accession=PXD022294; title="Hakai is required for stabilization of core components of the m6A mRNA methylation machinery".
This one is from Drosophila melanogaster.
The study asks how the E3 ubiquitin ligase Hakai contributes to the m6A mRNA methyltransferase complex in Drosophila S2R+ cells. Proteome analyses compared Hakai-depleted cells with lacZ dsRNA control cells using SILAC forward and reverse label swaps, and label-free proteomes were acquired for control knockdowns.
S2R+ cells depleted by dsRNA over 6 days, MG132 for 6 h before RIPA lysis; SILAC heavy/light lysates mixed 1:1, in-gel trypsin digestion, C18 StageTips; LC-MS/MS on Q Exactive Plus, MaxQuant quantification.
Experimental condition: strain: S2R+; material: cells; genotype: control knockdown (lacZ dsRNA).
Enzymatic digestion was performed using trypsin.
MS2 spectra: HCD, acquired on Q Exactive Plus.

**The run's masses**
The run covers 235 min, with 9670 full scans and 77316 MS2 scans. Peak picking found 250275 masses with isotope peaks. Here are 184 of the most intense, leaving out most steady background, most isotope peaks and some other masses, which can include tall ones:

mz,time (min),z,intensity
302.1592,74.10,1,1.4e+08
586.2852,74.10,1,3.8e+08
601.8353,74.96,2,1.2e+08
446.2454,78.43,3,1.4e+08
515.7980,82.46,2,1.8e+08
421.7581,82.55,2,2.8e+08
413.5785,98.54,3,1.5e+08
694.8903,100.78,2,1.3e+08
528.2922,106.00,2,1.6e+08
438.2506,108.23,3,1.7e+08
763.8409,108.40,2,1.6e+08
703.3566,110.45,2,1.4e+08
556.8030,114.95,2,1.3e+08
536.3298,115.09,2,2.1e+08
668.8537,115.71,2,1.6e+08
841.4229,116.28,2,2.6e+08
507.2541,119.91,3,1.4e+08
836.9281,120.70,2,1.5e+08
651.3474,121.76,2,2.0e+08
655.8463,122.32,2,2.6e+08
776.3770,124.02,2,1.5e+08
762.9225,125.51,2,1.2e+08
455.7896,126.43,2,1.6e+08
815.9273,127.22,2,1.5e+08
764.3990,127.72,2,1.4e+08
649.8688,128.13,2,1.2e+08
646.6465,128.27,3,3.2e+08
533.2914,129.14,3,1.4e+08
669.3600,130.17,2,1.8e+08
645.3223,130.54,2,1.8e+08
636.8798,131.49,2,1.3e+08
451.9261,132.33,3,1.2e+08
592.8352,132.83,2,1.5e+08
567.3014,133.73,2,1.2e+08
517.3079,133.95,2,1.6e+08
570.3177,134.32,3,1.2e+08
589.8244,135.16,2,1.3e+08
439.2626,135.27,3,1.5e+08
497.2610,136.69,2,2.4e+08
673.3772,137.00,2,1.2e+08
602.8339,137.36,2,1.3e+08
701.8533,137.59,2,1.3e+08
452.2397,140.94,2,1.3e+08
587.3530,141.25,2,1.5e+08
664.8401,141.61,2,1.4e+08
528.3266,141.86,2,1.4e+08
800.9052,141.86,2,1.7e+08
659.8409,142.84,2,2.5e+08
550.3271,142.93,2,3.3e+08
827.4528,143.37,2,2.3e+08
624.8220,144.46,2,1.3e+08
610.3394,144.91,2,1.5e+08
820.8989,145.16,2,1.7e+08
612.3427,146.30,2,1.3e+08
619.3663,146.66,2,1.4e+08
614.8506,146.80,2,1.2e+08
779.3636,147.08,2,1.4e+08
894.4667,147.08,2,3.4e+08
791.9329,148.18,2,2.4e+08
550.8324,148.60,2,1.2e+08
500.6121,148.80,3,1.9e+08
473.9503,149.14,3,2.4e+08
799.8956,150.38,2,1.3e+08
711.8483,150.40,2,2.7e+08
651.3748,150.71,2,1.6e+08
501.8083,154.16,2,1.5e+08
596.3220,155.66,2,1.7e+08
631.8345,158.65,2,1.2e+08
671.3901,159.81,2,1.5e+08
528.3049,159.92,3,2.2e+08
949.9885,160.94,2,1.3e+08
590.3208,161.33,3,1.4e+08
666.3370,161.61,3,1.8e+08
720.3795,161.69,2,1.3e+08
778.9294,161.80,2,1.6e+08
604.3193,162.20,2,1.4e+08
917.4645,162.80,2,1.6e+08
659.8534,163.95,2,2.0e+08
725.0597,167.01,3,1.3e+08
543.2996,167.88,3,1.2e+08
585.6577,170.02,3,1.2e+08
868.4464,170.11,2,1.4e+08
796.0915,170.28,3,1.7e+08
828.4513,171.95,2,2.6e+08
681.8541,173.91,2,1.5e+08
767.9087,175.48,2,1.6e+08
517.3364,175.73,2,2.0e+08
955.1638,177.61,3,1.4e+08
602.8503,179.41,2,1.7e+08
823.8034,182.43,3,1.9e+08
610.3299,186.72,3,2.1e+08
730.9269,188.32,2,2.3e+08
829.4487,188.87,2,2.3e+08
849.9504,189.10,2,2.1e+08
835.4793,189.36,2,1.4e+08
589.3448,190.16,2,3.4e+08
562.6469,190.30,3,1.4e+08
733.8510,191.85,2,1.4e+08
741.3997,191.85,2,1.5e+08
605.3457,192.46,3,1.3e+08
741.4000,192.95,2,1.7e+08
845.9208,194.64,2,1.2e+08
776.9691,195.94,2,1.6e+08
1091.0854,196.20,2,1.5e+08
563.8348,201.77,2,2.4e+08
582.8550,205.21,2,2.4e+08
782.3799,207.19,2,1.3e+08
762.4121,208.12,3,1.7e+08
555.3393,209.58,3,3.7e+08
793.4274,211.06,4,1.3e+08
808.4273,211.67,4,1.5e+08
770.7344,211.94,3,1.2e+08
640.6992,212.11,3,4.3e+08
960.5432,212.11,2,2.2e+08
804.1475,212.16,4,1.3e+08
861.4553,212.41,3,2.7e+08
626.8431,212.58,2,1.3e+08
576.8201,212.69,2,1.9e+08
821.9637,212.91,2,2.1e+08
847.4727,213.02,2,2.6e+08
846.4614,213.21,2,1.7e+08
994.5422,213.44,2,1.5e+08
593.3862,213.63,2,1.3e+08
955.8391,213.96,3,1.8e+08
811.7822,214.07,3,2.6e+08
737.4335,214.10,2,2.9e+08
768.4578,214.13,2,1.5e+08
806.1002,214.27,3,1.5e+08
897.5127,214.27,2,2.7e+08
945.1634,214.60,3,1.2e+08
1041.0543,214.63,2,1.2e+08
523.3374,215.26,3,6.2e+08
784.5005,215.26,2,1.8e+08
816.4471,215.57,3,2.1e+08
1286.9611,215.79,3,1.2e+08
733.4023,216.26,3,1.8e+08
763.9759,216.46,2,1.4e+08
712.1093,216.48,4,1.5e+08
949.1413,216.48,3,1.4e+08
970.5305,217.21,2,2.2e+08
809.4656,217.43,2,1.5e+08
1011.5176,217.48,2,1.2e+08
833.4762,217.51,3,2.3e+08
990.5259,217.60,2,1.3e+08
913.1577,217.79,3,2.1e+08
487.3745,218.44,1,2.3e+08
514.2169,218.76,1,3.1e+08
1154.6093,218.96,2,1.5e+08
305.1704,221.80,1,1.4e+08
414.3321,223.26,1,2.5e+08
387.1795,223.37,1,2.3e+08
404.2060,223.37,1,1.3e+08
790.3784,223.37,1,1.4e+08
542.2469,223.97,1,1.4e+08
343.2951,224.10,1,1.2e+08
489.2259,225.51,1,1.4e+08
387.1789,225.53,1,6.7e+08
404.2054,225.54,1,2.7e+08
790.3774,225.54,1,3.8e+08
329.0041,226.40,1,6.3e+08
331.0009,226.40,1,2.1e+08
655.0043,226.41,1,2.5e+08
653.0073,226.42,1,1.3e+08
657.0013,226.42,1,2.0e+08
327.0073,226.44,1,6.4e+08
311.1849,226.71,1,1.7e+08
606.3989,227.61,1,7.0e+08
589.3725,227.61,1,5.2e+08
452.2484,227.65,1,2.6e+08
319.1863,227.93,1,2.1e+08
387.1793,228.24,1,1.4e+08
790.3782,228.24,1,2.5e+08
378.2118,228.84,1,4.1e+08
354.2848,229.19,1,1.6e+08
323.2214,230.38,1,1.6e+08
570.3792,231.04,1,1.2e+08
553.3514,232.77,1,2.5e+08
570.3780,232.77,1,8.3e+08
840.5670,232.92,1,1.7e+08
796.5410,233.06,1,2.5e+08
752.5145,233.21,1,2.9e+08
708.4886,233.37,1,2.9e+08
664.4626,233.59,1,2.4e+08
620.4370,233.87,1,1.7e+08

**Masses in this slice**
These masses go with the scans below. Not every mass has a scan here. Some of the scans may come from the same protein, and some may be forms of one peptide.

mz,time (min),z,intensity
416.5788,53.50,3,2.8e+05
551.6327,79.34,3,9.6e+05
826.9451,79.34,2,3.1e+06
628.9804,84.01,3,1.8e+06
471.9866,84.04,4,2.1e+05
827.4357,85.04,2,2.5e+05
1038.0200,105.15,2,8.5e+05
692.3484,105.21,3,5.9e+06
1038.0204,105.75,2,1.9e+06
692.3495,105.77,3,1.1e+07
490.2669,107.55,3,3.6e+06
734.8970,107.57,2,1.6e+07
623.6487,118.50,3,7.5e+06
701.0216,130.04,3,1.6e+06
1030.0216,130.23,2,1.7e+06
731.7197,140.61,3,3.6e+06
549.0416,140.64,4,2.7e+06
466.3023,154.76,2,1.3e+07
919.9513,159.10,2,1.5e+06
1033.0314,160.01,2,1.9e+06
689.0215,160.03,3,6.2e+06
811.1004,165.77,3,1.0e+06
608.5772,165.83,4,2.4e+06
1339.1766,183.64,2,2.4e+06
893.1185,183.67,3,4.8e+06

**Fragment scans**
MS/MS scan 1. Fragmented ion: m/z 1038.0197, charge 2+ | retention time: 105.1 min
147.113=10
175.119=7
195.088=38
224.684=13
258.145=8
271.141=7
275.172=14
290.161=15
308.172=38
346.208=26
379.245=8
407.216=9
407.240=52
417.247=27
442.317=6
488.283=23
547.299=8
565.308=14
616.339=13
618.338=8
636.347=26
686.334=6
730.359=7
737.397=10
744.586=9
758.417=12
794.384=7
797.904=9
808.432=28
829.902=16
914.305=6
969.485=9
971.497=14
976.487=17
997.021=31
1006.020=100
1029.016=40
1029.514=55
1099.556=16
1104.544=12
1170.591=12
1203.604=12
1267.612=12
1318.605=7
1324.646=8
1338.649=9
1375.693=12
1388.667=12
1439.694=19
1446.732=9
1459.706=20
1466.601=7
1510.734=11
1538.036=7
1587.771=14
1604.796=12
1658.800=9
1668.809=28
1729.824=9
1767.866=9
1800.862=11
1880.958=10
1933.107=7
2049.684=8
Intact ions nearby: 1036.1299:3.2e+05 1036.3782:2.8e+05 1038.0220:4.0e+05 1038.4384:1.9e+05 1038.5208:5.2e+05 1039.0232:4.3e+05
Assignments: y1 +K (147.113), y2 +Q (275.172), y3 +A (346.208), y4 +A (417.247), y5 +A (488.283), y6 +Q (616.339), y8 +AA (758.417), y10 +AM(+15.99) (976.487), y11 +Q (1104.544), y12 +Y (1267.612), y13 +A (1338.649), y14 +T (1439.694), y15 +A (1510.734), y17 +GT (1668.809), y18 +V (1767.866), y19 +L (1880.958), y20(2+) +G (969.485), b2 +HG (195.088), b3 +L (308.172), b4 +V (407.240), b6 +GT (565.308), b7 +A (636.347), b8 +T (737.397), b9 +A (808.432), b10 +Y (971.497), b11 +Q (1099.556), b12 +A (1170.591), b14 +M(+15.99)A (1388.667), b15 +A (1459.706), b15(2+) (730.359), b16 +Q (1587.771), b16(2+) (794.384), b17 +A (1658.800), b17(2+) (829.902), b18 +A (1729.824), b19 +A (1800.862), y2-NH3 (258.145), y14-CH4SO (1375.693), y15-CH4SO (1446.732), y17-CH4SO (1604.796), b3-H2O (290.161), b6-H2O (547.299), b7-H2O (618.338), a4 (379.245), prec-CH4SO(2+) (1006.020), prec-H2O(2+) (1029.016), prec-NH3(2+) (1029.514), int AAQ (271.141)
Rank 1: HGLVGTATAYQAM(+15.99)AAQAAAQK (confidence 0.99)

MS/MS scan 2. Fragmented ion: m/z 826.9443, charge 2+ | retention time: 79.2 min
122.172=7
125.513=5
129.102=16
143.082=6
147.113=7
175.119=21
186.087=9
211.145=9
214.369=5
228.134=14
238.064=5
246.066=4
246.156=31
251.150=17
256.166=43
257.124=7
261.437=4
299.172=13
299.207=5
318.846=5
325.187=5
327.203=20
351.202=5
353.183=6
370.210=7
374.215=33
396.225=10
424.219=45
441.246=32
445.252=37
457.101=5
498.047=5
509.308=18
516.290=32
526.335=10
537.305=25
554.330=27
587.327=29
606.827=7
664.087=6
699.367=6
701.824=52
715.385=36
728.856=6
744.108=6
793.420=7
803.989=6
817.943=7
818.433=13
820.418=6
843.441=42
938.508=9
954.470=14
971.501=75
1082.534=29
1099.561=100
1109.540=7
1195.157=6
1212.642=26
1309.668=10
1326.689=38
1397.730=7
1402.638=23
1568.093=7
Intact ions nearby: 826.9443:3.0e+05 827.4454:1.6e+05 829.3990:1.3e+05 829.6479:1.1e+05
Assignments: y1 +R (175.119), y2 +A (246.156), y3 +Q (374.215), y4 +A (445.252), y5 +A (516.290), y6 +A (587.327), y7 +Q (715.385), y8 +Q (843.441), y9 +Q (971.501), y10 +Q (1099.561), y11 +I (1212.642), y11(2+) (606.827), y12 +N (1326.689), y13 +A (1397.730), y13(2+) (699.367), b2 +AA (143.082), b3 +L (256.166), b4 +A (327.203), b5 +N (441.246), b6 +I (554.330), b9 +QQQ (938.508), y9-NH3 (954.470), y10-NH3 (1082.534), y12-NH3 (1309.668), b5-NH3 (424.219), b6-NH3 (537.305), b8-NH3 (793.420), a4 (299.207), a6 (526.335), prec-H2O(2+) (817.943), prec-NH3(2+) (818.433), int AN (186.087), int NI (228.134), int QQ (257.124), int LAN (299.172), int IQQ (370.210)
Rank 1: AALANIQQQQAAAQAR (confidence 0.99)

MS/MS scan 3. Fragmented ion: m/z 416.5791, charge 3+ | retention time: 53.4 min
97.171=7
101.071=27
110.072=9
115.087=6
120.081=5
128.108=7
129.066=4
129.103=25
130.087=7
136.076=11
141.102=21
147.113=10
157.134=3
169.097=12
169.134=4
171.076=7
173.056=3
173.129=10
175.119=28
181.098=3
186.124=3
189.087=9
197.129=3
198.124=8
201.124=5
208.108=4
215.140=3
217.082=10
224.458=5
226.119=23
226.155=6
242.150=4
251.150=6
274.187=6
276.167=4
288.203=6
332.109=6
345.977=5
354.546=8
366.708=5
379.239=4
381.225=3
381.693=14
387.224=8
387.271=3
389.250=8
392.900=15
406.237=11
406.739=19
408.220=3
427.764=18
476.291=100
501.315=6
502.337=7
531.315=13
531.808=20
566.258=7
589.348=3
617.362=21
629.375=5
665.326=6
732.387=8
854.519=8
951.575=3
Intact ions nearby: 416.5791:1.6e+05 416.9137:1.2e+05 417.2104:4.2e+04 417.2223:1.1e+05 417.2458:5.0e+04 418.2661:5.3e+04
Assignments: y1 +R (175.119), y2 +V (274.187), y3 +I (387.271), y4 +N (501.315), y5 +Q (629.375), y6(2+) +K (379.239), y7 +P (854.519), y7(2+) (427.764), y8 +P (951.575), y8(2+) (476.291), y10(3+) +PQ (392.900), b2 +AP (169.097), y9-NH3(2+) (531.808), a2 (141.102), immonium Q (101.071)
Rank 1: APQPPKQNIVR (confidence 0.99)
Probably co-isolated: TDDLITR/2 at m/z 417.22, with b2 (217.082), y2 (276.167), b3 (332.109), y3 (389.250), y4 (502.337), y5 (617.362), y6 (732.387)

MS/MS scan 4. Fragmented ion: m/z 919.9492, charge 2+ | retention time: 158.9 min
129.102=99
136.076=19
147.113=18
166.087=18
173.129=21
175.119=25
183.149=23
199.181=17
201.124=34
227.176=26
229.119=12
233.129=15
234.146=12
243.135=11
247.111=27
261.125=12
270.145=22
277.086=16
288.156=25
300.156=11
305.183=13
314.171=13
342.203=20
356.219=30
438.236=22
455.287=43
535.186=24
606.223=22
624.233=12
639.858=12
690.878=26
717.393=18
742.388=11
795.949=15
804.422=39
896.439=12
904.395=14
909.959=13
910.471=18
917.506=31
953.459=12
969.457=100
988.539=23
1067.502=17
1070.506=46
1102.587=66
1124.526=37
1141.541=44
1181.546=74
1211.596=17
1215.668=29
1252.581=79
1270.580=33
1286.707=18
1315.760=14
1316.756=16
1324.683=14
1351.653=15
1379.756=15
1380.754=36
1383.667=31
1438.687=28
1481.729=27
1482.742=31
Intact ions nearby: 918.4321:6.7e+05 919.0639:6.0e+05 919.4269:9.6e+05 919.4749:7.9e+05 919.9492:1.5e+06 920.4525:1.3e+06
Assignments: y1 +K (147.113), y2 +S (234.146), y3 +A (305.183), y7 (717.393), y8 +S (804.422), y9 +L (917.506), y10 +A (988.539), y11 +N (1102.587), y12 +I (1215.668), y13 +A (1286.707), b5 (624.233), y1-H2O (129.102), y3-NH3 (288.156), b4-H2O (535.186), b5-H2O (606.223), b8-H2O (904.395)
Rank 1: EFEM(+15.99)AINALSGNLQASK (confidence 0.99)

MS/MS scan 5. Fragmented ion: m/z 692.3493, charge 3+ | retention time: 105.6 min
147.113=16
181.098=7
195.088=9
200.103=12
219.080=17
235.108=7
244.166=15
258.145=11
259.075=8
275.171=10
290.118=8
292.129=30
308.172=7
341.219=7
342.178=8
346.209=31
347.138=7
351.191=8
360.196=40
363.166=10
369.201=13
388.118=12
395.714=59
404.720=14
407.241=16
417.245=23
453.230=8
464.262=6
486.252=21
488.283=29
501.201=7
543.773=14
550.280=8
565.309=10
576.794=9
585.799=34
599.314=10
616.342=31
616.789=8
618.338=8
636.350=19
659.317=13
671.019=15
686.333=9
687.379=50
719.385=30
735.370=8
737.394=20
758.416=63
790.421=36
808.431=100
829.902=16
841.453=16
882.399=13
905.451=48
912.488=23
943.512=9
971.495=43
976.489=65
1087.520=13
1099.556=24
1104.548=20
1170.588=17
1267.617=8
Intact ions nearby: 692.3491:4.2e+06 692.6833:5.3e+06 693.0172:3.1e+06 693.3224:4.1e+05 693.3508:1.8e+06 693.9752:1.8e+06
The same neutral mass as scan 1, at another charge. Shared peaks include scan 1's y3, y4, y5, y6, y8, y10, y11 and y12.
Assignments: y1 +K (147.113), y2 +Q (275.171), y3 +A (346.209), y4 +A (417.245), y5 +A (488.283), y6 +Q (616.342), y7 +A (687.379), y8 +A (758.416), y9 +M(+15.99) (905.451), y9(2+) (453.230), y10 +A (976.489), y11 +Q (1104.548), y12 +Y (1267.617), b2 +HG (195.088), b3 +L (308.172), b4 +V (407.241), b5 +G (464.262), b6 +T (565.309), b7 +A (636.350), b8 +T (737.394), b8(2+) (369.201), b9 +A (808.431), b9(2+) (404.720), b10 +Y (971.495), b10(2+) (486.252), b11 +Q (1099.556), b11(2+) (550.280), b12 +A (1170.588), b12(2+) (585.799), b13(2+) +M(+15.99) (659.317), b17(2+) (829.902), y2-NH3 (258.145), y6-NH3 (599.314), y9-CH4SO (841.453), y10-CH4SO (912.488), y11-NH3 (1087.520), b7-H2O (618.338), b8-H2O (719.385), b8-H2O(2+) (360.196), b9-H2O (790.421), b9-H2O(2+) (395.714), b12-H2O(2+) (576.794), prec-CH4SO(3+) (671.019), int QA (200.103), int AM(+15.99) (219.080), int AY (235.108), int AM(+15.99)A (290.118), int YQ (292.129), int AAQA (342.178), int QAM(+15.99) (347.138), int AYQ (363.166)
Rank 1: HGLVGTATAYQAM(+15.99)AAQAAAQK (confidence 0.99)

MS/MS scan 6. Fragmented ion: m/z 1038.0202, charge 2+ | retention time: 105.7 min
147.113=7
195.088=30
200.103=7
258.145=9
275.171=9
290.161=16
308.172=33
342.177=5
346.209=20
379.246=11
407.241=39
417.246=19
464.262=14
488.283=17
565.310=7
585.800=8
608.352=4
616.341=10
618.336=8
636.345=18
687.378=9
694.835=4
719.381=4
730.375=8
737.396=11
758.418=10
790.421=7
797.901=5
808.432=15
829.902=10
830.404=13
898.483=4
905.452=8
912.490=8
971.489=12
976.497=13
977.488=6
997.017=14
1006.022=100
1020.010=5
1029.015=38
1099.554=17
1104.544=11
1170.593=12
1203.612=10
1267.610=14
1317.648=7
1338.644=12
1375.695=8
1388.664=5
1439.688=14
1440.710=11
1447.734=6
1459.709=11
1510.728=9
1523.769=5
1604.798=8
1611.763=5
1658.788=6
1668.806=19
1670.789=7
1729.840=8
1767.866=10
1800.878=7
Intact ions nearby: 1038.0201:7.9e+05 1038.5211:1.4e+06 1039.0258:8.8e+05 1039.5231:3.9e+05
Same neutral mass as scan 5, in a different charge state and at about the same time. The peaks in common include scan 5's y5, y6, y7, y8, y9, y10, y11 and y12.
Assignments: y1 +K (147.113), y2 +Q (275.171), y3 +A (346.209), y4 +A (417.246), y5 +A (488.283), y6 +Q (616.341), y7 +A (687.378), y8 +A (758.418), y9 +M(+15.99) (905.452), y10 +A (976.497), y11 +Q (1104.544), y12 +Y (1267.610), y13 +A (1338.644), y14 +T (1439.688), y15 +A (1510.728), y17 +GT (1668.806), y18 +V (1767.866), b2 +HG (195.088), b3 +L (308.172), b4 +V (407.241), b5 +G (464.262), b6 +T (565.310), b7 +A (636.345), b8 +T (737.396), b9 +A (808.432), b10 +Y (971.489), b11 +Q (1099.554), b12 +A (1170.593), b12(2+) (585.800), b14 +M(+15.99)A (1388.664), b14(2+) (694.835), b15 +A (1459.709), b17 +QA (1658.788), b17(2+) (829.902), b18 +A (1729.840), b19 +A (1800.878), y2-NH3 (258.145), y10-CH4SO (912.490), y12-CH4SO (1203.612), y14-CH4SO (1375.695), y17-CH4SO (1604.798), b3-H2O (290.161), b7-H2O (618.336), b8-H2O (719.381), b9-H2O (790.421), b16-CH4SO (1523.769), a4 (379.246), a7 (608.352), prec-CH4SO(2+) (1006.022), prec-H2O(2+) (1029.015), int QA (200.103), int AAQA (342.177), b17(2+) M+1 (830.404)
Rank 1: HGLVGTATAYQAM(+15.99)AAQAAAQK (confidence 0.99)

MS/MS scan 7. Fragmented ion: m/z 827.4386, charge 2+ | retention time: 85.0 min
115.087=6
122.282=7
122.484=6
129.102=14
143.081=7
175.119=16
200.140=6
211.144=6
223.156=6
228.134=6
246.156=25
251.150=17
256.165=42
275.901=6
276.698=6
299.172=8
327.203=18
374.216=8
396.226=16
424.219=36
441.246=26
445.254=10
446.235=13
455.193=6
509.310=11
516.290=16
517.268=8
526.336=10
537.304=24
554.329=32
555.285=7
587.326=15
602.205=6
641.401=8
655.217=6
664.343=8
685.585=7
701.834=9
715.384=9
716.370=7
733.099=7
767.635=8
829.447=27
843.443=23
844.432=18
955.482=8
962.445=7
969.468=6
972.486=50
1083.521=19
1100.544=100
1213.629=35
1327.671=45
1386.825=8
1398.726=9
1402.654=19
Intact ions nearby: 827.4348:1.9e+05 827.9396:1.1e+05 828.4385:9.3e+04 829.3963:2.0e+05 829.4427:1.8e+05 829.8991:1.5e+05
Compared with scan 2, the neutral mass is about 0.99 Da heavier. Recurring here: that scan's y1, y2, y3, y4, y5, y6, y7 and y8. Shifted by that mass: that scan's y9 to 972.486, y10 to 1100.544, y11 to 1213.629, y12 to 1327.671.
Assignments: y1 +R (175.119), y2 +A (246.156), y3 +Q (374.216), y4 +A (445.254), y5 +A (516.290), y6 +A (587.326), y7 +Q (715.384), y8 +Q (843.443), y9 +Q(+0.98) (972.486), y10 +Q (1100.544), y11 +I (1213.629), y12 +N (1327.671), y12(2+) (664.343), b2 +AA (143.081), b3 +L (256.165), b4 +A (327.203), b5 +N (441.246), b6 +I (554.329), y10-NH3 (1083.521), b5-NH3 (424.219), b6-NH3 (537.304), a2 (115.087), a6 (526.336), int NI-CO (200.140), int NI (228.134), int LAN (299.172)
Rank 1: AALANIQQ(+0.98)QQAAAQAR (confidence 0.50) / AALANIQQQ(+0.98)QAAAQAR (confidence 0.25) / AALANIQQQQ(+0.98)AAAQAR (confidence 0.20)
Same sequence; the site is what is uncertain.

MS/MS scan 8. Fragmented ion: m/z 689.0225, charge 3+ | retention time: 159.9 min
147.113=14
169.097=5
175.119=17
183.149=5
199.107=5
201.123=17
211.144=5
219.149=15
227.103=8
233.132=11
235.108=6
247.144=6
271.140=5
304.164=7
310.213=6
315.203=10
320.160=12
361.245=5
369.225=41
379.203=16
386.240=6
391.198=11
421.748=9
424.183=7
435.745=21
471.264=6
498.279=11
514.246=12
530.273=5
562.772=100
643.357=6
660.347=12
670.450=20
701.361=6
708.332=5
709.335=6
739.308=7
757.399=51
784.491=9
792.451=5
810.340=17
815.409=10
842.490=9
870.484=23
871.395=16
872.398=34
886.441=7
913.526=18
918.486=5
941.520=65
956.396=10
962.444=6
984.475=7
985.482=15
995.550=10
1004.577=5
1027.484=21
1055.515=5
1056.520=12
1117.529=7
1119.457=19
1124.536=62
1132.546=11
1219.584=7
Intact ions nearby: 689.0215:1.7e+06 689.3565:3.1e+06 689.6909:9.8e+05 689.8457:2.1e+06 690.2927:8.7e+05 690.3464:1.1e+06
Assignments: y1 +K (147.113), y3 +PA (315.203), y4 +A (386.240), y6 +WE (701.361), y9 +PND (1027.484), y9(2+) (514.246), y10 +P (1124.536), y10(2+) (562.772), b4 (530.273), b5 +L (643.357), b6 +N (757.399), b6(2+) (379.203), b7 +L (870.484), b7(2+) (435.745), b8 +A (941.520), b8(2+) (471.264), y2-NH3 (201.123), a7 (842.490), a8 (913.526), int AP (169.097), int PE-CO (199.107), int PE (227.103), int PPND (424.183), int PPNDWE (739.308)
Rank 1: FRPELNLAPPNDWEAPAK (confidence 0.99)
Probably co-isolated: FVGLM(+15.99)SMIDPPR/2 at m/z 689.85, with y1 (175.119), b2 (247.144), b3 (304.164), y3 (369.225), y7 (815.409), y8 (962.444), y10 (1132.546)

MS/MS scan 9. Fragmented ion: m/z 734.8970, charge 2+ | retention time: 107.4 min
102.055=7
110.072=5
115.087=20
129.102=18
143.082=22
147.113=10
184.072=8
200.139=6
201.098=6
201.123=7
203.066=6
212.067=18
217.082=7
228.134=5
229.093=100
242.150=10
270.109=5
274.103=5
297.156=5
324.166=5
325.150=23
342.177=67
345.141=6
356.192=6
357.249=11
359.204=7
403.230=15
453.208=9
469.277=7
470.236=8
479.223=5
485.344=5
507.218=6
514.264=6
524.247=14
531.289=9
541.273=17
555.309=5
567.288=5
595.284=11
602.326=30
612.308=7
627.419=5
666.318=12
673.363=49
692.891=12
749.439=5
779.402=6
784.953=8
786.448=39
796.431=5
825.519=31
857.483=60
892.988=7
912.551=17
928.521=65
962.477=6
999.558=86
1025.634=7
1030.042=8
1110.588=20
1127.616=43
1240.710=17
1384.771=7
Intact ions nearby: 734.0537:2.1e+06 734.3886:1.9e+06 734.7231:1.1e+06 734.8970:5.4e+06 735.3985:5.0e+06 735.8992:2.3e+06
Assignments: y1 +K (147.113), y4 +NAA (403.230), y5 +Q (531.289), y6 +A (602.326), y7 +A (673.363), y8 +L (786.448), y9 +A (857.483), y10 +A (928.521), y11 +A (999.558), y12 +Q (1127.616), y13 +L (1240.710), b2 +NN (229.093), b3 +L (342.177), b4 +Q (470.236), b5 +A (541.273), b6 +A (612.308), b8 +AL (796.431), y1-H2O (129.102), y2-H2O (200.139), y2-NH3 (201.123), y5-NH3 (514.264), y12-NH3 (1110.588), b2-NH3 (212.067), b3-H2O (324.166), b3-NH3 (325.150), b4-NH3 (453.208), b5-NH3 (524.247), b6-NH3 (595.284), b7-NH3 (666.318), b8-NH3 (779.402), a2 (201.098), int NL (228.134), int LQ (242.150), int NLQ (356.192)
Rank 1: NNLQAAALAAQNAAK (confidence 0.99)
Probably co-isolated: AASDASEALGSGSALSPTAAKPIK/3 at m/z 734.05, with b2 (143.082), b4 (345.141), y3 (357.249), y4 (485.344), y6 (627.419), y8 (825.519), y9 (912.551), y10 (1025.634), y15 (1384.771)

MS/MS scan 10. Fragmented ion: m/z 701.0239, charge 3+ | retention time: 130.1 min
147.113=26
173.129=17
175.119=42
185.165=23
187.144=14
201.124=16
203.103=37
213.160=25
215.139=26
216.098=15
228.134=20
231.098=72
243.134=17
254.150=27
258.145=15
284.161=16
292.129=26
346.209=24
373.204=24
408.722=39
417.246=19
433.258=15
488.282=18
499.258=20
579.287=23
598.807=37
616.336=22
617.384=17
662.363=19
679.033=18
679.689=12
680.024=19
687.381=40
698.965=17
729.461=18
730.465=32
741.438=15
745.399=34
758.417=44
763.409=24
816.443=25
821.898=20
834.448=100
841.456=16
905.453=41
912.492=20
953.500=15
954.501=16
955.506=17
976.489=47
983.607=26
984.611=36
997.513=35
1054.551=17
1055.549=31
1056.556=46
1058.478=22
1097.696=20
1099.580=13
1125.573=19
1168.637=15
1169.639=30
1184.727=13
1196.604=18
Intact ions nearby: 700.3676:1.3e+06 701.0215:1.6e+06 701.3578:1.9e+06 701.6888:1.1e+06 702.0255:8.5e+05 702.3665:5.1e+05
Assignments: no ion series assigned
Rank 1: unidentified

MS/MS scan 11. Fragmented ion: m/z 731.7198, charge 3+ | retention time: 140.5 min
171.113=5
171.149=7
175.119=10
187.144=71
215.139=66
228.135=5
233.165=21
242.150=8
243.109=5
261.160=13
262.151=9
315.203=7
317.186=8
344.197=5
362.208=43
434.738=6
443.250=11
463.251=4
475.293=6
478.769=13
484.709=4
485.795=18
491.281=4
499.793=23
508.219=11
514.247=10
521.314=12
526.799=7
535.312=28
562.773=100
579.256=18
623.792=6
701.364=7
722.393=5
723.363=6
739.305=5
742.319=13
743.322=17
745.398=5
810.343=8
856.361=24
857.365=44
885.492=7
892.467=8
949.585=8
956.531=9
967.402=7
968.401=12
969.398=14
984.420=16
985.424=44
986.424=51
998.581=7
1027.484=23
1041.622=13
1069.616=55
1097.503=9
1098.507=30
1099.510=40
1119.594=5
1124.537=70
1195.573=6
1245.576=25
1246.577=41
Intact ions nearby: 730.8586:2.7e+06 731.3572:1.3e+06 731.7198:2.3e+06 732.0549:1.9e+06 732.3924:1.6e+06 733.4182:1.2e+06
Against scan 8, the neutral mass is about 128.09 Da heavier. The peaks in common include that scan's y3, y6, y9, y9(2+), y10 and y10(2+). Shifted by that mass, divided by the ion's charge: scan 8's b6 to 885.492 (b7 here), b6(2+) to 443.250 (b7(2+) here), b7 to 998.581 (b8 here), b7(2+) to 499.793 (b8(2+) here), b8 to 1069.616 (b9 here).
Assignments: y3 +PAK (315.203), y6 +WEA (701.364), y9 +PND (1027.484), y9(2+) (514.247), y10 +P (1124.537), y10(2+) (562.773), y11 +A (1195.573), b7 (885.492), b7(2+) (443.250), b8 +L (998.581), b8(2+) (499.793), b9 +A (1069.616), b9(2+) (535.312), b7-NH3(2+) (434.738), b8-NH3(2+) (491.281), b9-NH3(2+) (526.799), a9 (1041.622), int PPNDWE (739.305)
Rank 1: KFRPELNLAPPNDWEAPAK (confidence 0.90)

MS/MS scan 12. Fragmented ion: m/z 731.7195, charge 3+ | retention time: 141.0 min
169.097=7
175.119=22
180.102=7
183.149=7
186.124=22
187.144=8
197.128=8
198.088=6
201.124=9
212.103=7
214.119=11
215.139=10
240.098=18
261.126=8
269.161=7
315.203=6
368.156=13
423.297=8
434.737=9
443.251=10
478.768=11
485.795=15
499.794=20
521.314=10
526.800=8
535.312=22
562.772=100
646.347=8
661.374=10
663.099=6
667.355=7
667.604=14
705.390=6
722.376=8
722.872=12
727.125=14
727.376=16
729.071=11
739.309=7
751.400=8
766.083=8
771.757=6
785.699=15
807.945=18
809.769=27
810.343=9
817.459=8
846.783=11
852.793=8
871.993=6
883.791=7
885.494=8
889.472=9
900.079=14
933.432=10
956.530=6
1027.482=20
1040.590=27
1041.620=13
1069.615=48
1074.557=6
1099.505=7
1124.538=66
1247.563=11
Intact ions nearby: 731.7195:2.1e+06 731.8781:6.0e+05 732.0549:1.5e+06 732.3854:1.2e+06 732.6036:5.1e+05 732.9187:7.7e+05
Same precursor as scan 11 and at about the same time. The peaks in common include that scan's b7(2+), b8(2+), b9, b9(2+), y3, y9, y10 and y10(2+).
Assignments: y3 +PAK (315.203), y9 (1027.482), y10 +P (1124.538), y10(2+) (562.772), b7 (885.494), b7(2+) (443.251), b8(2+) +L (499.794), b9 +A (1069.615), b9(2+) (535.312), y2-NH3 (201.124), b7-NH3(2+) (434.737), b9-NH3(2+) (526.800), a9 (1041.620), int PPNDWE (739.309)
Rank 1: KFRPELNLAPPNDWEAPAK (confidence 0.90)

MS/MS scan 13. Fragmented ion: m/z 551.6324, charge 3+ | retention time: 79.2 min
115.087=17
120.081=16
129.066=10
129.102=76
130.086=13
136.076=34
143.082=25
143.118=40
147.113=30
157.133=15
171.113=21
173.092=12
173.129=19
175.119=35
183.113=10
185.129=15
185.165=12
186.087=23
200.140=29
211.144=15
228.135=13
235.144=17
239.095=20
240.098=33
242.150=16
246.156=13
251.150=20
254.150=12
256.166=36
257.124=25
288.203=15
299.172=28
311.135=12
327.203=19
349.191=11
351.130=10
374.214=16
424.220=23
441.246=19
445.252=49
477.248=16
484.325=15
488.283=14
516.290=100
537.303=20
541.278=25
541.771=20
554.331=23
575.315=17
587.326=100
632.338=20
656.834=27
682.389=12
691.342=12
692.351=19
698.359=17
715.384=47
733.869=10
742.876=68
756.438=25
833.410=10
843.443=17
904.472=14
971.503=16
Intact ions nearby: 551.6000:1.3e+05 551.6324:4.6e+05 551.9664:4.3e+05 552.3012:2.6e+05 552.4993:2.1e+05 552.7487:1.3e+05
The same neutral mass as scan 2, in a different charge state and at about the same time. The peaks in common include scan 2's y2, y3, y4, y5, y6, y7, y8 and y9.
Assignments: y1 +R (175.119), y2 +A (246.156), y3 +Q (374.214), y4 +A (445.252), y5 +A (516.290), y6 +A (587.326), y7 +Q (715.384), y8 +Q (843.443), y9 +Q (971.503), b2 +AA (143.082), b3 +L (256.166), b4 +A (327.203), b5 +N (441.246), b6 +I (554.331), b7 +Q (682.389), y7-NH3 (698.359), y10-NH3(2+) (541.771), b5-NH3 (424.220), b6-NH3 (537.303), a2 (115.087), int AL-CO (157.133), int AL (185.129), int AN (186.087), int NI-CO (200.140), int NI (228.135), int IQ (242.150), int QQ (257.124), int LAN (299.172)
Rank 1: AALANIQQQQAAAQAR (confidence 0.99)

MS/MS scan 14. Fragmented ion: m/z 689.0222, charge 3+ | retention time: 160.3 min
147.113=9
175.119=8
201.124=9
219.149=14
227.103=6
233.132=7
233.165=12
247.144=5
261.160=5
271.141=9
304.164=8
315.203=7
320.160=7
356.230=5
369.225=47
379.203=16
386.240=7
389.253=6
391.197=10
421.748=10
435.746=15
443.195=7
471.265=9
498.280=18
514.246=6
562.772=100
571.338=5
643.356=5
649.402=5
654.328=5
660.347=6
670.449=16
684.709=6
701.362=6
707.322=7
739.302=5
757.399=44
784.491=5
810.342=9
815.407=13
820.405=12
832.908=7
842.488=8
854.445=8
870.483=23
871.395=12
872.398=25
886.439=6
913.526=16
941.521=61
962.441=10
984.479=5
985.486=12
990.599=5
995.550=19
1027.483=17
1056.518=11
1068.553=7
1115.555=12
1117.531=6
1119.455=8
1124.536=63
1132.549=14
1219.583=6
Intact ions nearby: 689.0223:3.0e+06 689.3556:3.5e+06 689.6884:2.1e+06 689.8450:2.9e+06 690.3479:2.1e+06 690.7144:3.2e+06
The same precursor as scan 8 and at about the same time. The peaks in common include scan 8's y1, y3, y4, y6, y9, y9(2+), y10 and y10(2+).
Assignments: y1 +K (147.113), y3 +PA (315.203), y4 +A (386.240), y6 +WE (701.362), y9 +PND (1027.483), y9(2+) (514.246), y10 +P (1124.536), y10(2+) (562.772), b5 (643.356), b6 +N (757.399), b6(2+) (379.203), b7 +L (870.483), b7(2+) (435.746), b8 +A (941.521), b8(2+) (471.265), y2-NH3 (201.124), a7 (842.488), a8 (913.526), int PE (227.103), int PPNDWE (739.302)
Rank 1: FRPELNLAPPNDWEAPAK (confidence 0.98)
Probably co-isolated: FVGLM(+15.99)SMIDPPR/2 at m/z 689.85, with y1 (175.119), b2 (247.144), b3 (304.164), y3 (369.225), y7 (815.407), y8 (962.441), y10 (1132.549)

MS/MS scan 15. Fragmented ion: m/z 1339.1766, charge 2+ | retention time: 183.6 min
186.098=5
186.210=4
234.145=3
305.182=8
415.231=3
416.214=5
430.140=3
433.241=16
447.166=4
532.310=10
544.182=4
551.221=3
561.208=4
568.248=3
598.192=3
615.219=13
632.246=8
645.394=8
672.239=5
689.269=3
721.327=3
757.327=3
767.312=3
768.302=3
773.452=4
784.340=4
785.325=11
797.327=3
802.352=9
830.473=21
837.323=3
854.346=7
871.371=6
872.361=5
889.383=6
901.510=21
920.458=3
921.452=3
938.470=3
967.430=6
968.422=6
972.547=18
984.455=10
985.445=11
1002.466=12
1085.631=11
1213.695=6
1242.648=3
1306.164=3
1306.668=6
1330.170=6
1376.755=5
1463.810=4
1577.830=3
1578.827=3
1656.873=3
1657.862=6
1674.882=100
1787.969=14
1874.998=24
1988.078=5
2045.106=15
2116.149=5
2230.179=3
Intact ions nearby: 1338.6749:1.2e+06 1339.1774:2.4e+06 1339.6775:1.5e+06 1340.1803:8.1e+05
Assignments: y2 +SK (234.145), y3 +A (305.182), y4 +Q (433.241), y5 +V (532.310), y6 +L (645.394), y7 +Q (773.452), y8 +G (830.473), y9 +A (901.510), y10 +A (972.547), y11 +L (1085.631), y12 +Q (1213.695), y13 +Y (1376.755), y15 +NS (1577.830), y16 +P (1674.882), y17 +L (1787.969), y18 +S (1874.998), y19 +L (1988.078), y20 +G (2045.106), y21 +A (2116.149), y22 +N (2230.179), b5 (447.166), b6 +N (561.208), b7 +A (632.246), b8 +G (689.269), b9 +L (802.352), b10 +S (889.383), b11 +L (1002.466), y4-H2O (415.231), y4-NH3 (416.214), y16-H2O (1656.873), y16-NH3 (1657.862), b5-NH3 (430.140), b6-NH3 (544.182), b7-CH4SO (568.248), b7-NH3 (615.219), b8-NH3 (672.239), b9-H2O (784.340), b9-NH3 (785.325), b10-H2O (871.371), b10-NH3 (872.361), b11-CH4SO (938.470), b11-H2O (984.455), b11-NH3 (985.445), prec-CH4SO(2+) (1306.668), prec-NH3(2+) (1330.170), y15 M+1 (1578.827)
Rank 1: GGNAM(+15.99)NAGLSLPNSYQLAAGQLVQASK at M+1 (confidence 0.99)

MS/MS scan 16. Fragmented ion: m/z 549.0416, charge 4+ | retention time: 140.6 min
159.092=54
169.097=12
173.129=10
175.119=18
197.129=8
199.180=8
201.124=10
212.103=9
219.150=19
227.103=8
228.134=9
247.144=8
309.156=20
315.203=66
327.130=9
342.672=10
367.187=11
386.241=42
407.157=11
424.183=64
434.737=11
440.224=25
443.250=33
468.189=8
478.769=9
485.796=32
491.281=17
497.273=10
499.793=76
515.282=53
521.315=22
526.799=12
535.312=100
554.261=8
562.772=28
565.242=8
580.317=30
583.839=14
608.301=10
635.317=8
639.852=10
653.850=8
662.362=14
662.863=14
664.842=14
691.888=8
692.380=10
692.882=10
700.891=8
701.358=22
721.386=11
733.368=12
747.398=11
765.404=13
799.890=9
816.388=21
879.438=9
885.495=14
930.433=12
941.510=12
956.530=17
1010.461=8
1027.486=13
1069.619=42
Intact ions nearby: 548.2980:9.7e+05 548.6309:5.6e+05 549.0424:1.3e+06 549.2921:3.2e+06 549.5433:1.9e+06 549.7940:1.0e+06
The same neutral mass as scan 11, at another charge and at about the same time. Recurring here: scan 11's b7(2+), b8(2+), b9, b9(2+), y3, y6, y9 and y10(2+).
Assignments: y3 +PAK (315.203), y4 +A (386.241), y5 +E (515.282), y6 +W (701.358), y7 +D (816.388), y8 +N (930.433), y9 +P (1027.486), y10(2+) +P (562.772), b7 (885.495), b7(2+) (443.250), b8(2+) +L (499.793), b9 +A (1069.619), b9(2+) (535.312), b10(2+) +P (583.839), y2-NH3 (201.124), y5-H2O (497.273), y6-NH3(2+) (342.672), y9-NH3 (1010.461), y10-NH3(2+) (554.261), b7-NH3(2+) (434.737), b8-NH3(2+) (491.281), b9-NH3(2+) (526.799), int AP (169.097), int PN (212.103), int PE (227.103), int LN (228.134), int PPN (309.156), int PND (327.130), int PPND (424.183), immonium W (159.092)
Rank 1: KFRPELNLAPPNDWEAPAK (confidence 0.99)

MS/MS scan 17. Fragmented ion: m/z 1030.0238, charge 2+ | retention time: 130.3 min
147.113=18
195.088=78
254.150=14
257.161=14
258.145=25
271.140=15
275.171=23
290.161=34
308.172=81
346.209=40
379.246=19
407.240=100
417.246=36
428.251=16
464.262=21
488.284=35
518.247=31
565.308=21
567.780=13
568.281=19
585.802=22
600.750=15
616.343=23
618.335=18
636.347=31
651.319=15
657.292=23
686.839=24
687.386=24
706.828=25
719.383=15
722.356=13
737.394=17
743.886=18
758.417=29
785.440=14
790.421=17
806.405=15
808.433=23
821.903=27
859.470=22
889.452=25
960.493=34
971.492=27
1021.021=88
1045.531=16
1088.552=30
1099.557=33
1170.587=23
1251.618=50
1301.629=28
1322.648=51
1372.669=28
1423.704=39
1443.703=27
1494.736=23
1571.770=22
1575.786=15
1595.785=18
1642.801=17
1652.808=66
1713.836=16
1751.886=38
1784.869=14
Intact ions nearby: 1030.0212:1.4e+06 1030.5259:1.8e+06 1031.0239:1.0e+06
Compared with scan 1, the neutral mass is about 15.99 Da lighter. Shared peaks include that scan's b12, y1, y2, y3, y4, y5, y6 and y8. Moved by the same mass, divided by the ion's charge: scan 1's b14 to 1372.669, b15 to 1443.703, b15(2+) to 722.356, b16 to 1571.770, b17 to 1642.801.
Assignments: y1 +K (147.113), y2 +Q (275.171), y3 +A (346.209), y4 +A (417.246), y5 +A (488.284), y6 +Q (616.343), y8 +AA (758.417), y9 +M (889.452), y10 +A (960.493), y11 +Q (1088.552), y12 +Y (1251.618), y13 +A (1322.648), y14 +T (1423.704), y15 +A (1494.736), y16 +T (1595.785), y17 +G (1652.808), y18 +V (1751.886), b2 +HG (195.088), b3 +L (308.172), b4 +V (407.240), b5 +G (464.262), b6 +T (565.308), b7 +A (636.347), b8 +T (737.394), b9 +A (808.433), b10 +Y (971.492), b11 +Q (1099.557), b12 +A (1170.587), b12(2+) (585.802), b13 +M (1301.629), b13(2+) (651.319), b14 +A (1372.669), b14(2+) (686.839), b15 +A (1443.703), b15(2+) (722.356), b16 +Q (1571.770), b17 +A (1642.801), b17(2+) (821.903), b18 +A (1713.836), b19 +A (1784.869), y2-H2O (257.161), y2-NH3 (258.145), b3-H2O (290.161), b7-H2O (618.335), b8-H2O (719.383), b9-H2O (790.421), a4 (379.246), prec-H2O(2+) (1021.021), int AAQ (271.140)
Rank 1: HGLVGTATAYQAMAAQAAAQK (confidence 0.98)

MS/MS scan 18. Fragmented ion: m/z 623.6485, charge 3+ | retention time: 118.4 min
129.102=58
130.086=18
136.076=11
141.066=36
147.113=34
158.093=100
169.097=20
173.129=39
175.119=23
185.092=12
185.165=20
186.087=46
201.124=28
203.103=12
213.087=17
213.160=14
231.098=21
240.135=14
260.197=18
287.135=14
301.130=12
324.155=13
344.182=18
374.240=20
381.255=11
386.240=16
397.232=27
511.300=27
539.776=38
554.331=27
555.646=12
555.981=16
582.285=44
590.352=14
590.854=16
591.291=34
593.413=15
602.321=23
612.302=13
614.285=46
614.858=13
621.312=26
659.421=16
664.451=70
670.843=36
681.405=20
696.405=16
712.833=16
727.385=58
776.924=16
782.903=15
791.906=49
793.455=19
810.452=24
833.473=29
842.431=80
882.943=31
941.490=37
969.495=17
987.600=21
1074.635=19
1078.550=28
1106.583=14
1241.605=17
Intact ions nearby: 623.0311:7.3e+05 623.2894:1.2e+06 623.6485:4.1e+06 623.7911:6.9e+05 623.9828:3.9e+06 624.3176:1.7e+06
Assignments: y1 +K (147.113), y2 +I (260.197), y3 +N (374.240), y4 +H (511.300), y6 +AV (681.405), y7 +E (810.452), y8 +M (941.490), y9 +H (1078.550), y9(2+) (539.776), y10 +Y (1241.605), y10(2+) (621.312), y11(2+) +V (670.843), y12(2+) +I (727.385), y13(2+) +E (791.906), y14(2+) +T (842.431), b2 +NA (186.087), b3 +T (287.135), y1-H2O (129.102), y1-NH3 (130.086), y10-H2O(2+) (612.302), y13-H2O(2+) (782.903), a2 (158.093), int IV-CO (185.165), int TE-CO (203.103), int TE-H2O (213.087), int IV (213.160), int TE (231.098), int YH (301.130), int TEI (344.182), immonium Y (136.076)
Rank 1: NATEIVYHMEAVHNIK (confidence 0.99)

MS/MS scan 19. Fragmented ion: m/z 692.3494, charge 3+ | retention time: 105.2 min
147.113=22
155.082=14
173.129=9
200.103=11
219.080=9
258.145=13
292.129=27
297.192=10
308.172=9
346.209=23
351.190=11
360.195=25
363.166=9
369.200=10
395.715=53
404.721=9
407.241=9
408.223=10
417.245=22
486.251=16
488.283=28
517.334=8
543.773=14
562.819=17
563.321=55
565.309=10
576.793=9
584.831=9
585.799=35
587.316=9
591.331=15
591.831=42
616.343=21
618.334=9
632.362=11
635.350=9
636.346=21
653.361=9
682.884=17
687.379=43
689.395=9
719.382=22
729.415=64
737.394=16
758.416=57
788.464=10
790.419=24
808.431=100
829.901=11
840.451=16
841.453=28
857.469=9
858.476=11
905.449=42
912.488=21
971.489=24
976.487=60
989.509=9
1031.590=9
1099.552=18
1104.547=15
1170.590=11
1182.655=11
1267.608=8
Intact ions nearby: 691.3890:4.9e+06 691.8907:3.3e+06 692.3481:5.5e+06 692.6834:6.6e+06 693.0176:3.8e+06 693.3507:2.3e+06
The same precursor as scan 5 and at about the same time. The peaks in common include that scan's y5, y6, y7, y8, y9, y10, y11 and y12.
Assignments: y1 +K (147.113), y3 +AQ (346.209), y4 +A (417.245), y5 +A (488.283), y6 +Q (616.343), y7 +A (687.379), y8 +A (758.416), y9 +M(+15.99) (905.449), y10 +A (976.487), y11 +Q (1104.547), y12 +Y (1267.608), b3 +HGL (308.172), b4 +V (407.241), b6 +GT (565.309), b7 +A (636.346), b8 +T (737.394), b8(2+) (369.200), b9 +A (808.431), b9(2+) (404.721), b10 +Y (971.489), b10(2+) (486.251), b11 +Q (1099.552), b12 +A (1170.590), b12(2+) (585.799), b17(2+) (829.901), y2-NH3 (258.145), y9-CH4SO (841.453), y10-CH4SO (912.488), b7-H2O (618.334), b8-H2O (719.382), b8-H2O(2+) (360.195), b9-H2O (790.419), b9-H2O(2+) (395.715), b12-H2O(2+) (576.793), int QA (200.103), int AM(+15.99) (219.080), int YQ (292.129), int AYQ (363.166)
Rank 1: HGLVGTATAYQAM(+15.99)AAQAAAQK (confidence 0.99)

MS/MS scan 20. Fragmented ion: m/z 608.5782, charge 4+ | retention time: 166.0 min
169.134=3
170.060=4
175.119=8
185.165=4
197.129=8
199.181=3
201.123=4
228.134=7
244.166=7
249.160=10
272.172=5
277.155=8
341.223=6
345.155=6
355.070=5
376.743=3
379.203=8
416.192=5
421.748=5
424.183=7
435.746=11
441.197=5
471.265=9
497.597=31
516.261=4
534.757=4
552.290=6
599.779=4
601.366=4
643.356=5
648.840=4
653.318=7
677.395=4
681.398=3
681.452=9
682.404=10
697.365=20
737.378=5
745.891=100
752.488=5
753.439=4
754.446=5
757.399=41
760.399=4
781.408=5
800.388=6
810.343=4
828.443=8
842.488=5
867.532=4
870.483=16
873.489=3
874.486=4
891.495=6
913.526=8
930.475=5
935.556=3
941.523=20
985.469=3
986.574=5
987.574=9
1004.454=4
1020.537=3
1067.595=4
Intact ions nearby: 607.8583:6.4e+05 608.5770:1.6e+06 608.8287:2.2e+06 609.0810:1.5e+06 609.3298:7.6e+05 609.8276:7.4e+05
Relative to scan 8, this peptide measures about 366.24 Da heavier. Recurring here: scan 8's b5, b6, b6(2+), b7, b7(2+), b8 and b8(2+). Moved by the same mass, divided by the ion's charge: scan 8's y6 to 1067.595 (y9 here), y9(2+) to 697.365 (y12(2+) here), y10(2+) to 745.891 (y13(2+) here).
Assignments: y1 +R (175.119), y2 +P (272.172), y6(2+) (341.223), y7(2+) +A (376.743), y9 +WE (1067.595), y11(2+) +ND (648.840), y12(2+) +P (697.365), y13(2+) +P (745.891), y13(3+) (497.597), y14(2+) +A (781.408), b5 (643.356), b6 +N (757.399), b6(2+) (379.203), b7 +L (870.483), b7(2+) (435.746), b8 +A (941.523), b8(2+) (471.265), y13-NH3(2+) (737.378), a7 (842.488), a8 (913.526), int LN (228.134), int PPND (424.183)
Rank 1: FRPELNLAPPNDWEAPAKIPR (confidence 0.99)

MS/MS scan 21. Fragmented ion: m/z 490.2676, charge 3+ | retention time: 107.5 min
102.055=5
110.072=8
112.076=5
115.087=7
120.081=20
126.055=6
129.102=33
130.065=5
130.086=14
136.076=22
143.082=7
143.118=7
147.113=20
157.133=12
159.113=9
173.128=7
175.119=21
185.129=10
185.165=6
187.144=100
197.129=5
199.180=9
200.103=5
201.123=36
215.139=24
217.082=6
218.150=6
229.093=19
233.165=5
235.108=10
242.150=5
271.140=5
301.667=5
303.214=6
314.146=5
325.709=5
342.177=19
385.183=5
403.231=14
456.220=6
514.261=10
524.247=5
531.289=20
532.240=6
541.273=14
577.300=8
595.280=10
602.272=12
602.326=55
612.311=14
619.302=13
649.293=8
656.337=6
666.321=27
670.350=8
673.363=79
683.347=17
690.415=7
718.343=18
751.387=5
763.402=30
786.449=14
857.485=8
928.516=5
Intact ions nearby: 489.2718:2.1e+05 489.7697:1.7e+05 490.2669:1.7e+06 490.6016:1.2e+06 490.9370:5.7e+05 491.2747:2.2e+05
Same neutral mass as scan 9, at another charge and at about the same time. Shared peaks include that scan's y1, y4, y5, y6, y7, y8, y9 and y10.
Assignments: y1 +K (147.113), y2 +A (218.150), y4 +NA (403.231), y5 +Q (531.289), y6 +A (602.326), y6(2+) (301.667), y7 +A (673.363), y8 +L (786.449), y9 +A (857.485), y10 +A (928.516), b2 +NN (229.093), b3 +L (342.177), b5 +QA (541.273), b6 +A (612.311), b7 +A (683.347), y1-H2O (129.102), y1-NH3 (130.086), y2-NH3 (201.123), y5-NH3 (514.261), y7-NH3 (656.337), b5-NH3 (524.247), b6-NH3 (595.280), b7-NH3 (666.321), int AA-CO (115.087), int AA (143.082), int AL-CO (157.133), int AL (185.129), int QA (200.103), int LQ (242.150), int QAA (271.140), int AQN (314.146), int AAQN (385.183)
Rank 1: NNLQAAALAAQNAAK (confidence 0.99)

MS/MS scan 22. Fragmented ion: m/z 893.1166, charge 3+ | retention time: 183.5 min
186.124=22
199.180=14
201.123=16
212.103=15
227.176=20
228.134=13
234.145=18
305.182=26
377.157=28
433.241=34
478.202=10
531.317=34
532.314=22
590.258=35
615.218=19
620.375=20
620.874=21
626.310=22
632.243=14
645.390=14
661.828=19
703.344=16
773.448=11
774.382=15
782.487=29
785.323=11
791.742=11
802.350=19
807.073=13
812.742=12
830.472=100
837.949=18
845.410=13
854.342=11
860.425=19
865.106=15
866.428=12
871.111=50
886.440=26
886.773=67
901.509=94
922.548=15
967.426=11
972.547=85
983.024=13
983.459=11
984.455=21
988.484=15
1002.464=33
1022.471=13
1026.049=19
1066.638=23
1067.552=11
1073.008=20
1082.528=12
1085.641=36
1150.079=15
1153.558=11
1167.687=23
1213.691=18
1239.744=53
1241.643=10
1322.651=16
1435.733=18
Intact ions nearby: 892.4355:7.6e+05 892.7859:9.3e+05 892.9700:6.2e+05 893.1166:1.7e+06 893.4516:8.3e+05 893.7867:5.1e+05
Assignments: y2 +SK (234.145), y3 +A (305.182), y4 +Q (433.241), y5 +V (532.314), y6 +L (645.390), y7 +Q (773.448), y8 +G (830.472), y9 +A (901.509), y10 +A (972.547), y11 +L (1085.641), y12 +Q (1213.691), y16(2+) (837.949), b7 (632.243), b9 +GL (802.350), b11 +SL (1002.464), b7-NH3 (615.218), b9-NH3 (785.323), b11-H2O (984.455), prec-H2O(3+) (886.773), int LS (201.123), int PN (212.103), int VQ (228.134), int PNSYQ (590.258), int PNSYQL (703.344)
Rank 1: GGNAM(+15.99)NAGLSLPNSYQLAAGQLVQASK at M+1 (confidence 0.95)

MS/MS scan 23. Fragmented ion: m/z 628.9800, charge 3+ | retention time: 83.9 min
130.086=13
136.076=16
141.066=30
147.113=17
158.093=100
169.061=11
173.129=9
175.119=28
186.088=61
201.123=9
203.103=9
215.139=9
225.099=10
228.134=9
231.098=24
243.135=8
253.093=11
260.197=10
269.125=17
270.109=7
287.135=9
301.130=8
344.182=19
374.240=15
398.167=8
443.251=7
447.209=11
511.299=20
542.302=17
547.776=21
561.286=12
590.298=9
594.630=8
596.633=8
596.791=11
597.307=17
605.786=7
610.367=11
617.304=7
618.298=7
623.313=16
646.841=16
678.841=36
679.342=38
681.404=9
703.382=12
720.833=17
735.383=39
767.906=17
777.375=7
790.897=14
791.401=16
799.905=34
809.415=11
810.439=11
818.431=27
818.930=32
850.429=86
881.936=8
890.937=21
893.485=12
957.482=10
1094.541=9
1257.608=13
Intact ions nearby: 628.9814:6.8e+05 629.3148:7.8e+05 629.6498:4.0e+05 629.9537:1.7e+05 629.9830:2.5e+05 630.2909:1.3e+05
Against scan 18, this peptide measures about 15.99 Da heavier. Recurring here: that scan's b2, b3, y1, y2, y3, y4 and y6. Shifted by that mass, divided by the ion's charge: scan 18's y8 to 957.482, y9 to 1094.541, y9(2+) to 547.776, y10 to 1257.608, y11(2+) to 678.841.
Assignments: y1 +K (147.113), y2 +I (260.197), y3 +N (374.240), y4 +H (511.299), y5 +V (610.367), y6 +A (681.404), y8 +M(+15.99)E (957.482), y9 +H (1094.541), y9(2+) (547.776), y10 +Y (1257.608), y11(2+) +V (678.841), y12(2+) +I (735.383), y13(2+) +E (799.905), y14(2+) +T (850.429), b2 +NA (186.088), b3 +T (287.135), b7 (791.401), y1-NH3 (130.086), y8-CH4SO (893.485), y11-CH4SO(2+) (646.841), y12-CH4SO(2+) (703.382), y13-CH4SO(2+) (767.906), y13-H2O(2+) (790.897), y14-CH4SO(2+) (818.431), b2-NH3 (169.061), b3-H2O (269.125), b3-NH3 (270.109), b4-H2O (398.167), a2 (158.093), int TE-CO (203.103), int EI-CO (215.139), int NI (228.134), int TE (231.098), int EI (243.135), int YH (301.130), int TEI (344.182), int TEIV (443.251), immonium Y (136.076), y11(2+) M+1 (679.342), y14-CH4SO(2+) M+1 (818.930)
Rank 1: NATEIVYHM(+15.99)EAVHNIK (confidence 0.99)

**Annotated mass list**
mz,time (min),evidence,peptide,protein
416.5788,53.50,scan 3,APQPPKQNIVR,MEP-1
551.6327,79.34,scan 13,AALANIQQQQAAAQAR,MEP-1
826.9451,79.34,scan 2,AALANIQQQQAAAQAR,MEP-1
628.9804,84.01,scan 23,NATEIVYHM(+15.99)EAVHNIK,MEP-1
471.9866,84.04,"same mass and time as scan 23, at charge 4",NATEIVYHM(+15.99)EAVHNIK,MEP-1
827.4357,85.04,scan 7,AALANIQQ(+0.98)QQAAAQAR (site uncertain),MEP-1
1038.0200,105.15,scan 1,HGLVGTATAYQAM(+15.99)AAQAAAQK,MEP-1
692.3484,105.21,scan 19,HGLVGTATAYQAM(+15.99)AAQAAAQK,MEP-1
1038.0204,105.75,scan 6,HGLVGTATAYQAM(+15.99)AAQAAAQK,MEP-1
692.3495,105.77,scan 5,HGLVGTATAYQAM(+15.99)AAQAAAQK,MEP-1
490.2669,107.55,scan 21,NNLQAAALAAQNAAK,MEP-1
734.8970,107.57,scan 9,NNLQAAALAAQNAAK,MEP-1
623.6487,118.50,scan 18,NATEIVYHMEAVHNIK,MEP-1
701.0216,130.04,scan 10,unlabelled,-
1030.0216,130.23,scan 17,HGLVGTATAYQAMAAQAAAQK,MEP-1
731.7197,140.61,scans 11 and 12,KFRPELNLAPPNDWEAPAK,MEP-1
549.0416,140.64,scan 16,KFRPELNLAPPNDWEAPAK,MEP-1
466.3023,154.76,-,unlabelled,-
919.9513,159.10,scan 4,EFEM(+15.99)AINALSGNLQASK,MEP-1
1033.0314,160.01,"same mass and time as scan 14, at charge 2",FRPELNLAPPNDWEAPAK,MEP-1
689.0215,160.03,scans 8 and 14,FRPELNLAPPNDWEAPAK,MEP-1
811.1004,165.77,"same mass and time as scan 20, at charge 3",FRPELNLAPPNDWEAPAKIPR,MEP-1
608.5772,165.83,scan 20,FRPELNLAPPNDWEAPAKIPR,MEP-1
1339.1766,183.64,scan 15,GGNAM(+15.99)NAGLSLPNSYQLAAGQLVQASK at M+1,MEP-1
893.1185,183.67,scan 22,GGNAM(+15.99)NAGLSLPNSYQLAAGQLVQASK at M+1,MEP-1

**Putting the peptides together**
- Scans 1, 2, 3, 4, 5, 6, 7, 8, 9, 11, 12, 13, 14, 15, 16, 17, 18, 19, 20, 21, 22 and 23: 10 peptides of MOG interacting and ectopic P-granules protein 1 (MEP-1, Q0E8J0). These scans cover residues 654-670, 721-736, 771-792, 797-848, 853-863 and 870-896 of its 1152 residues.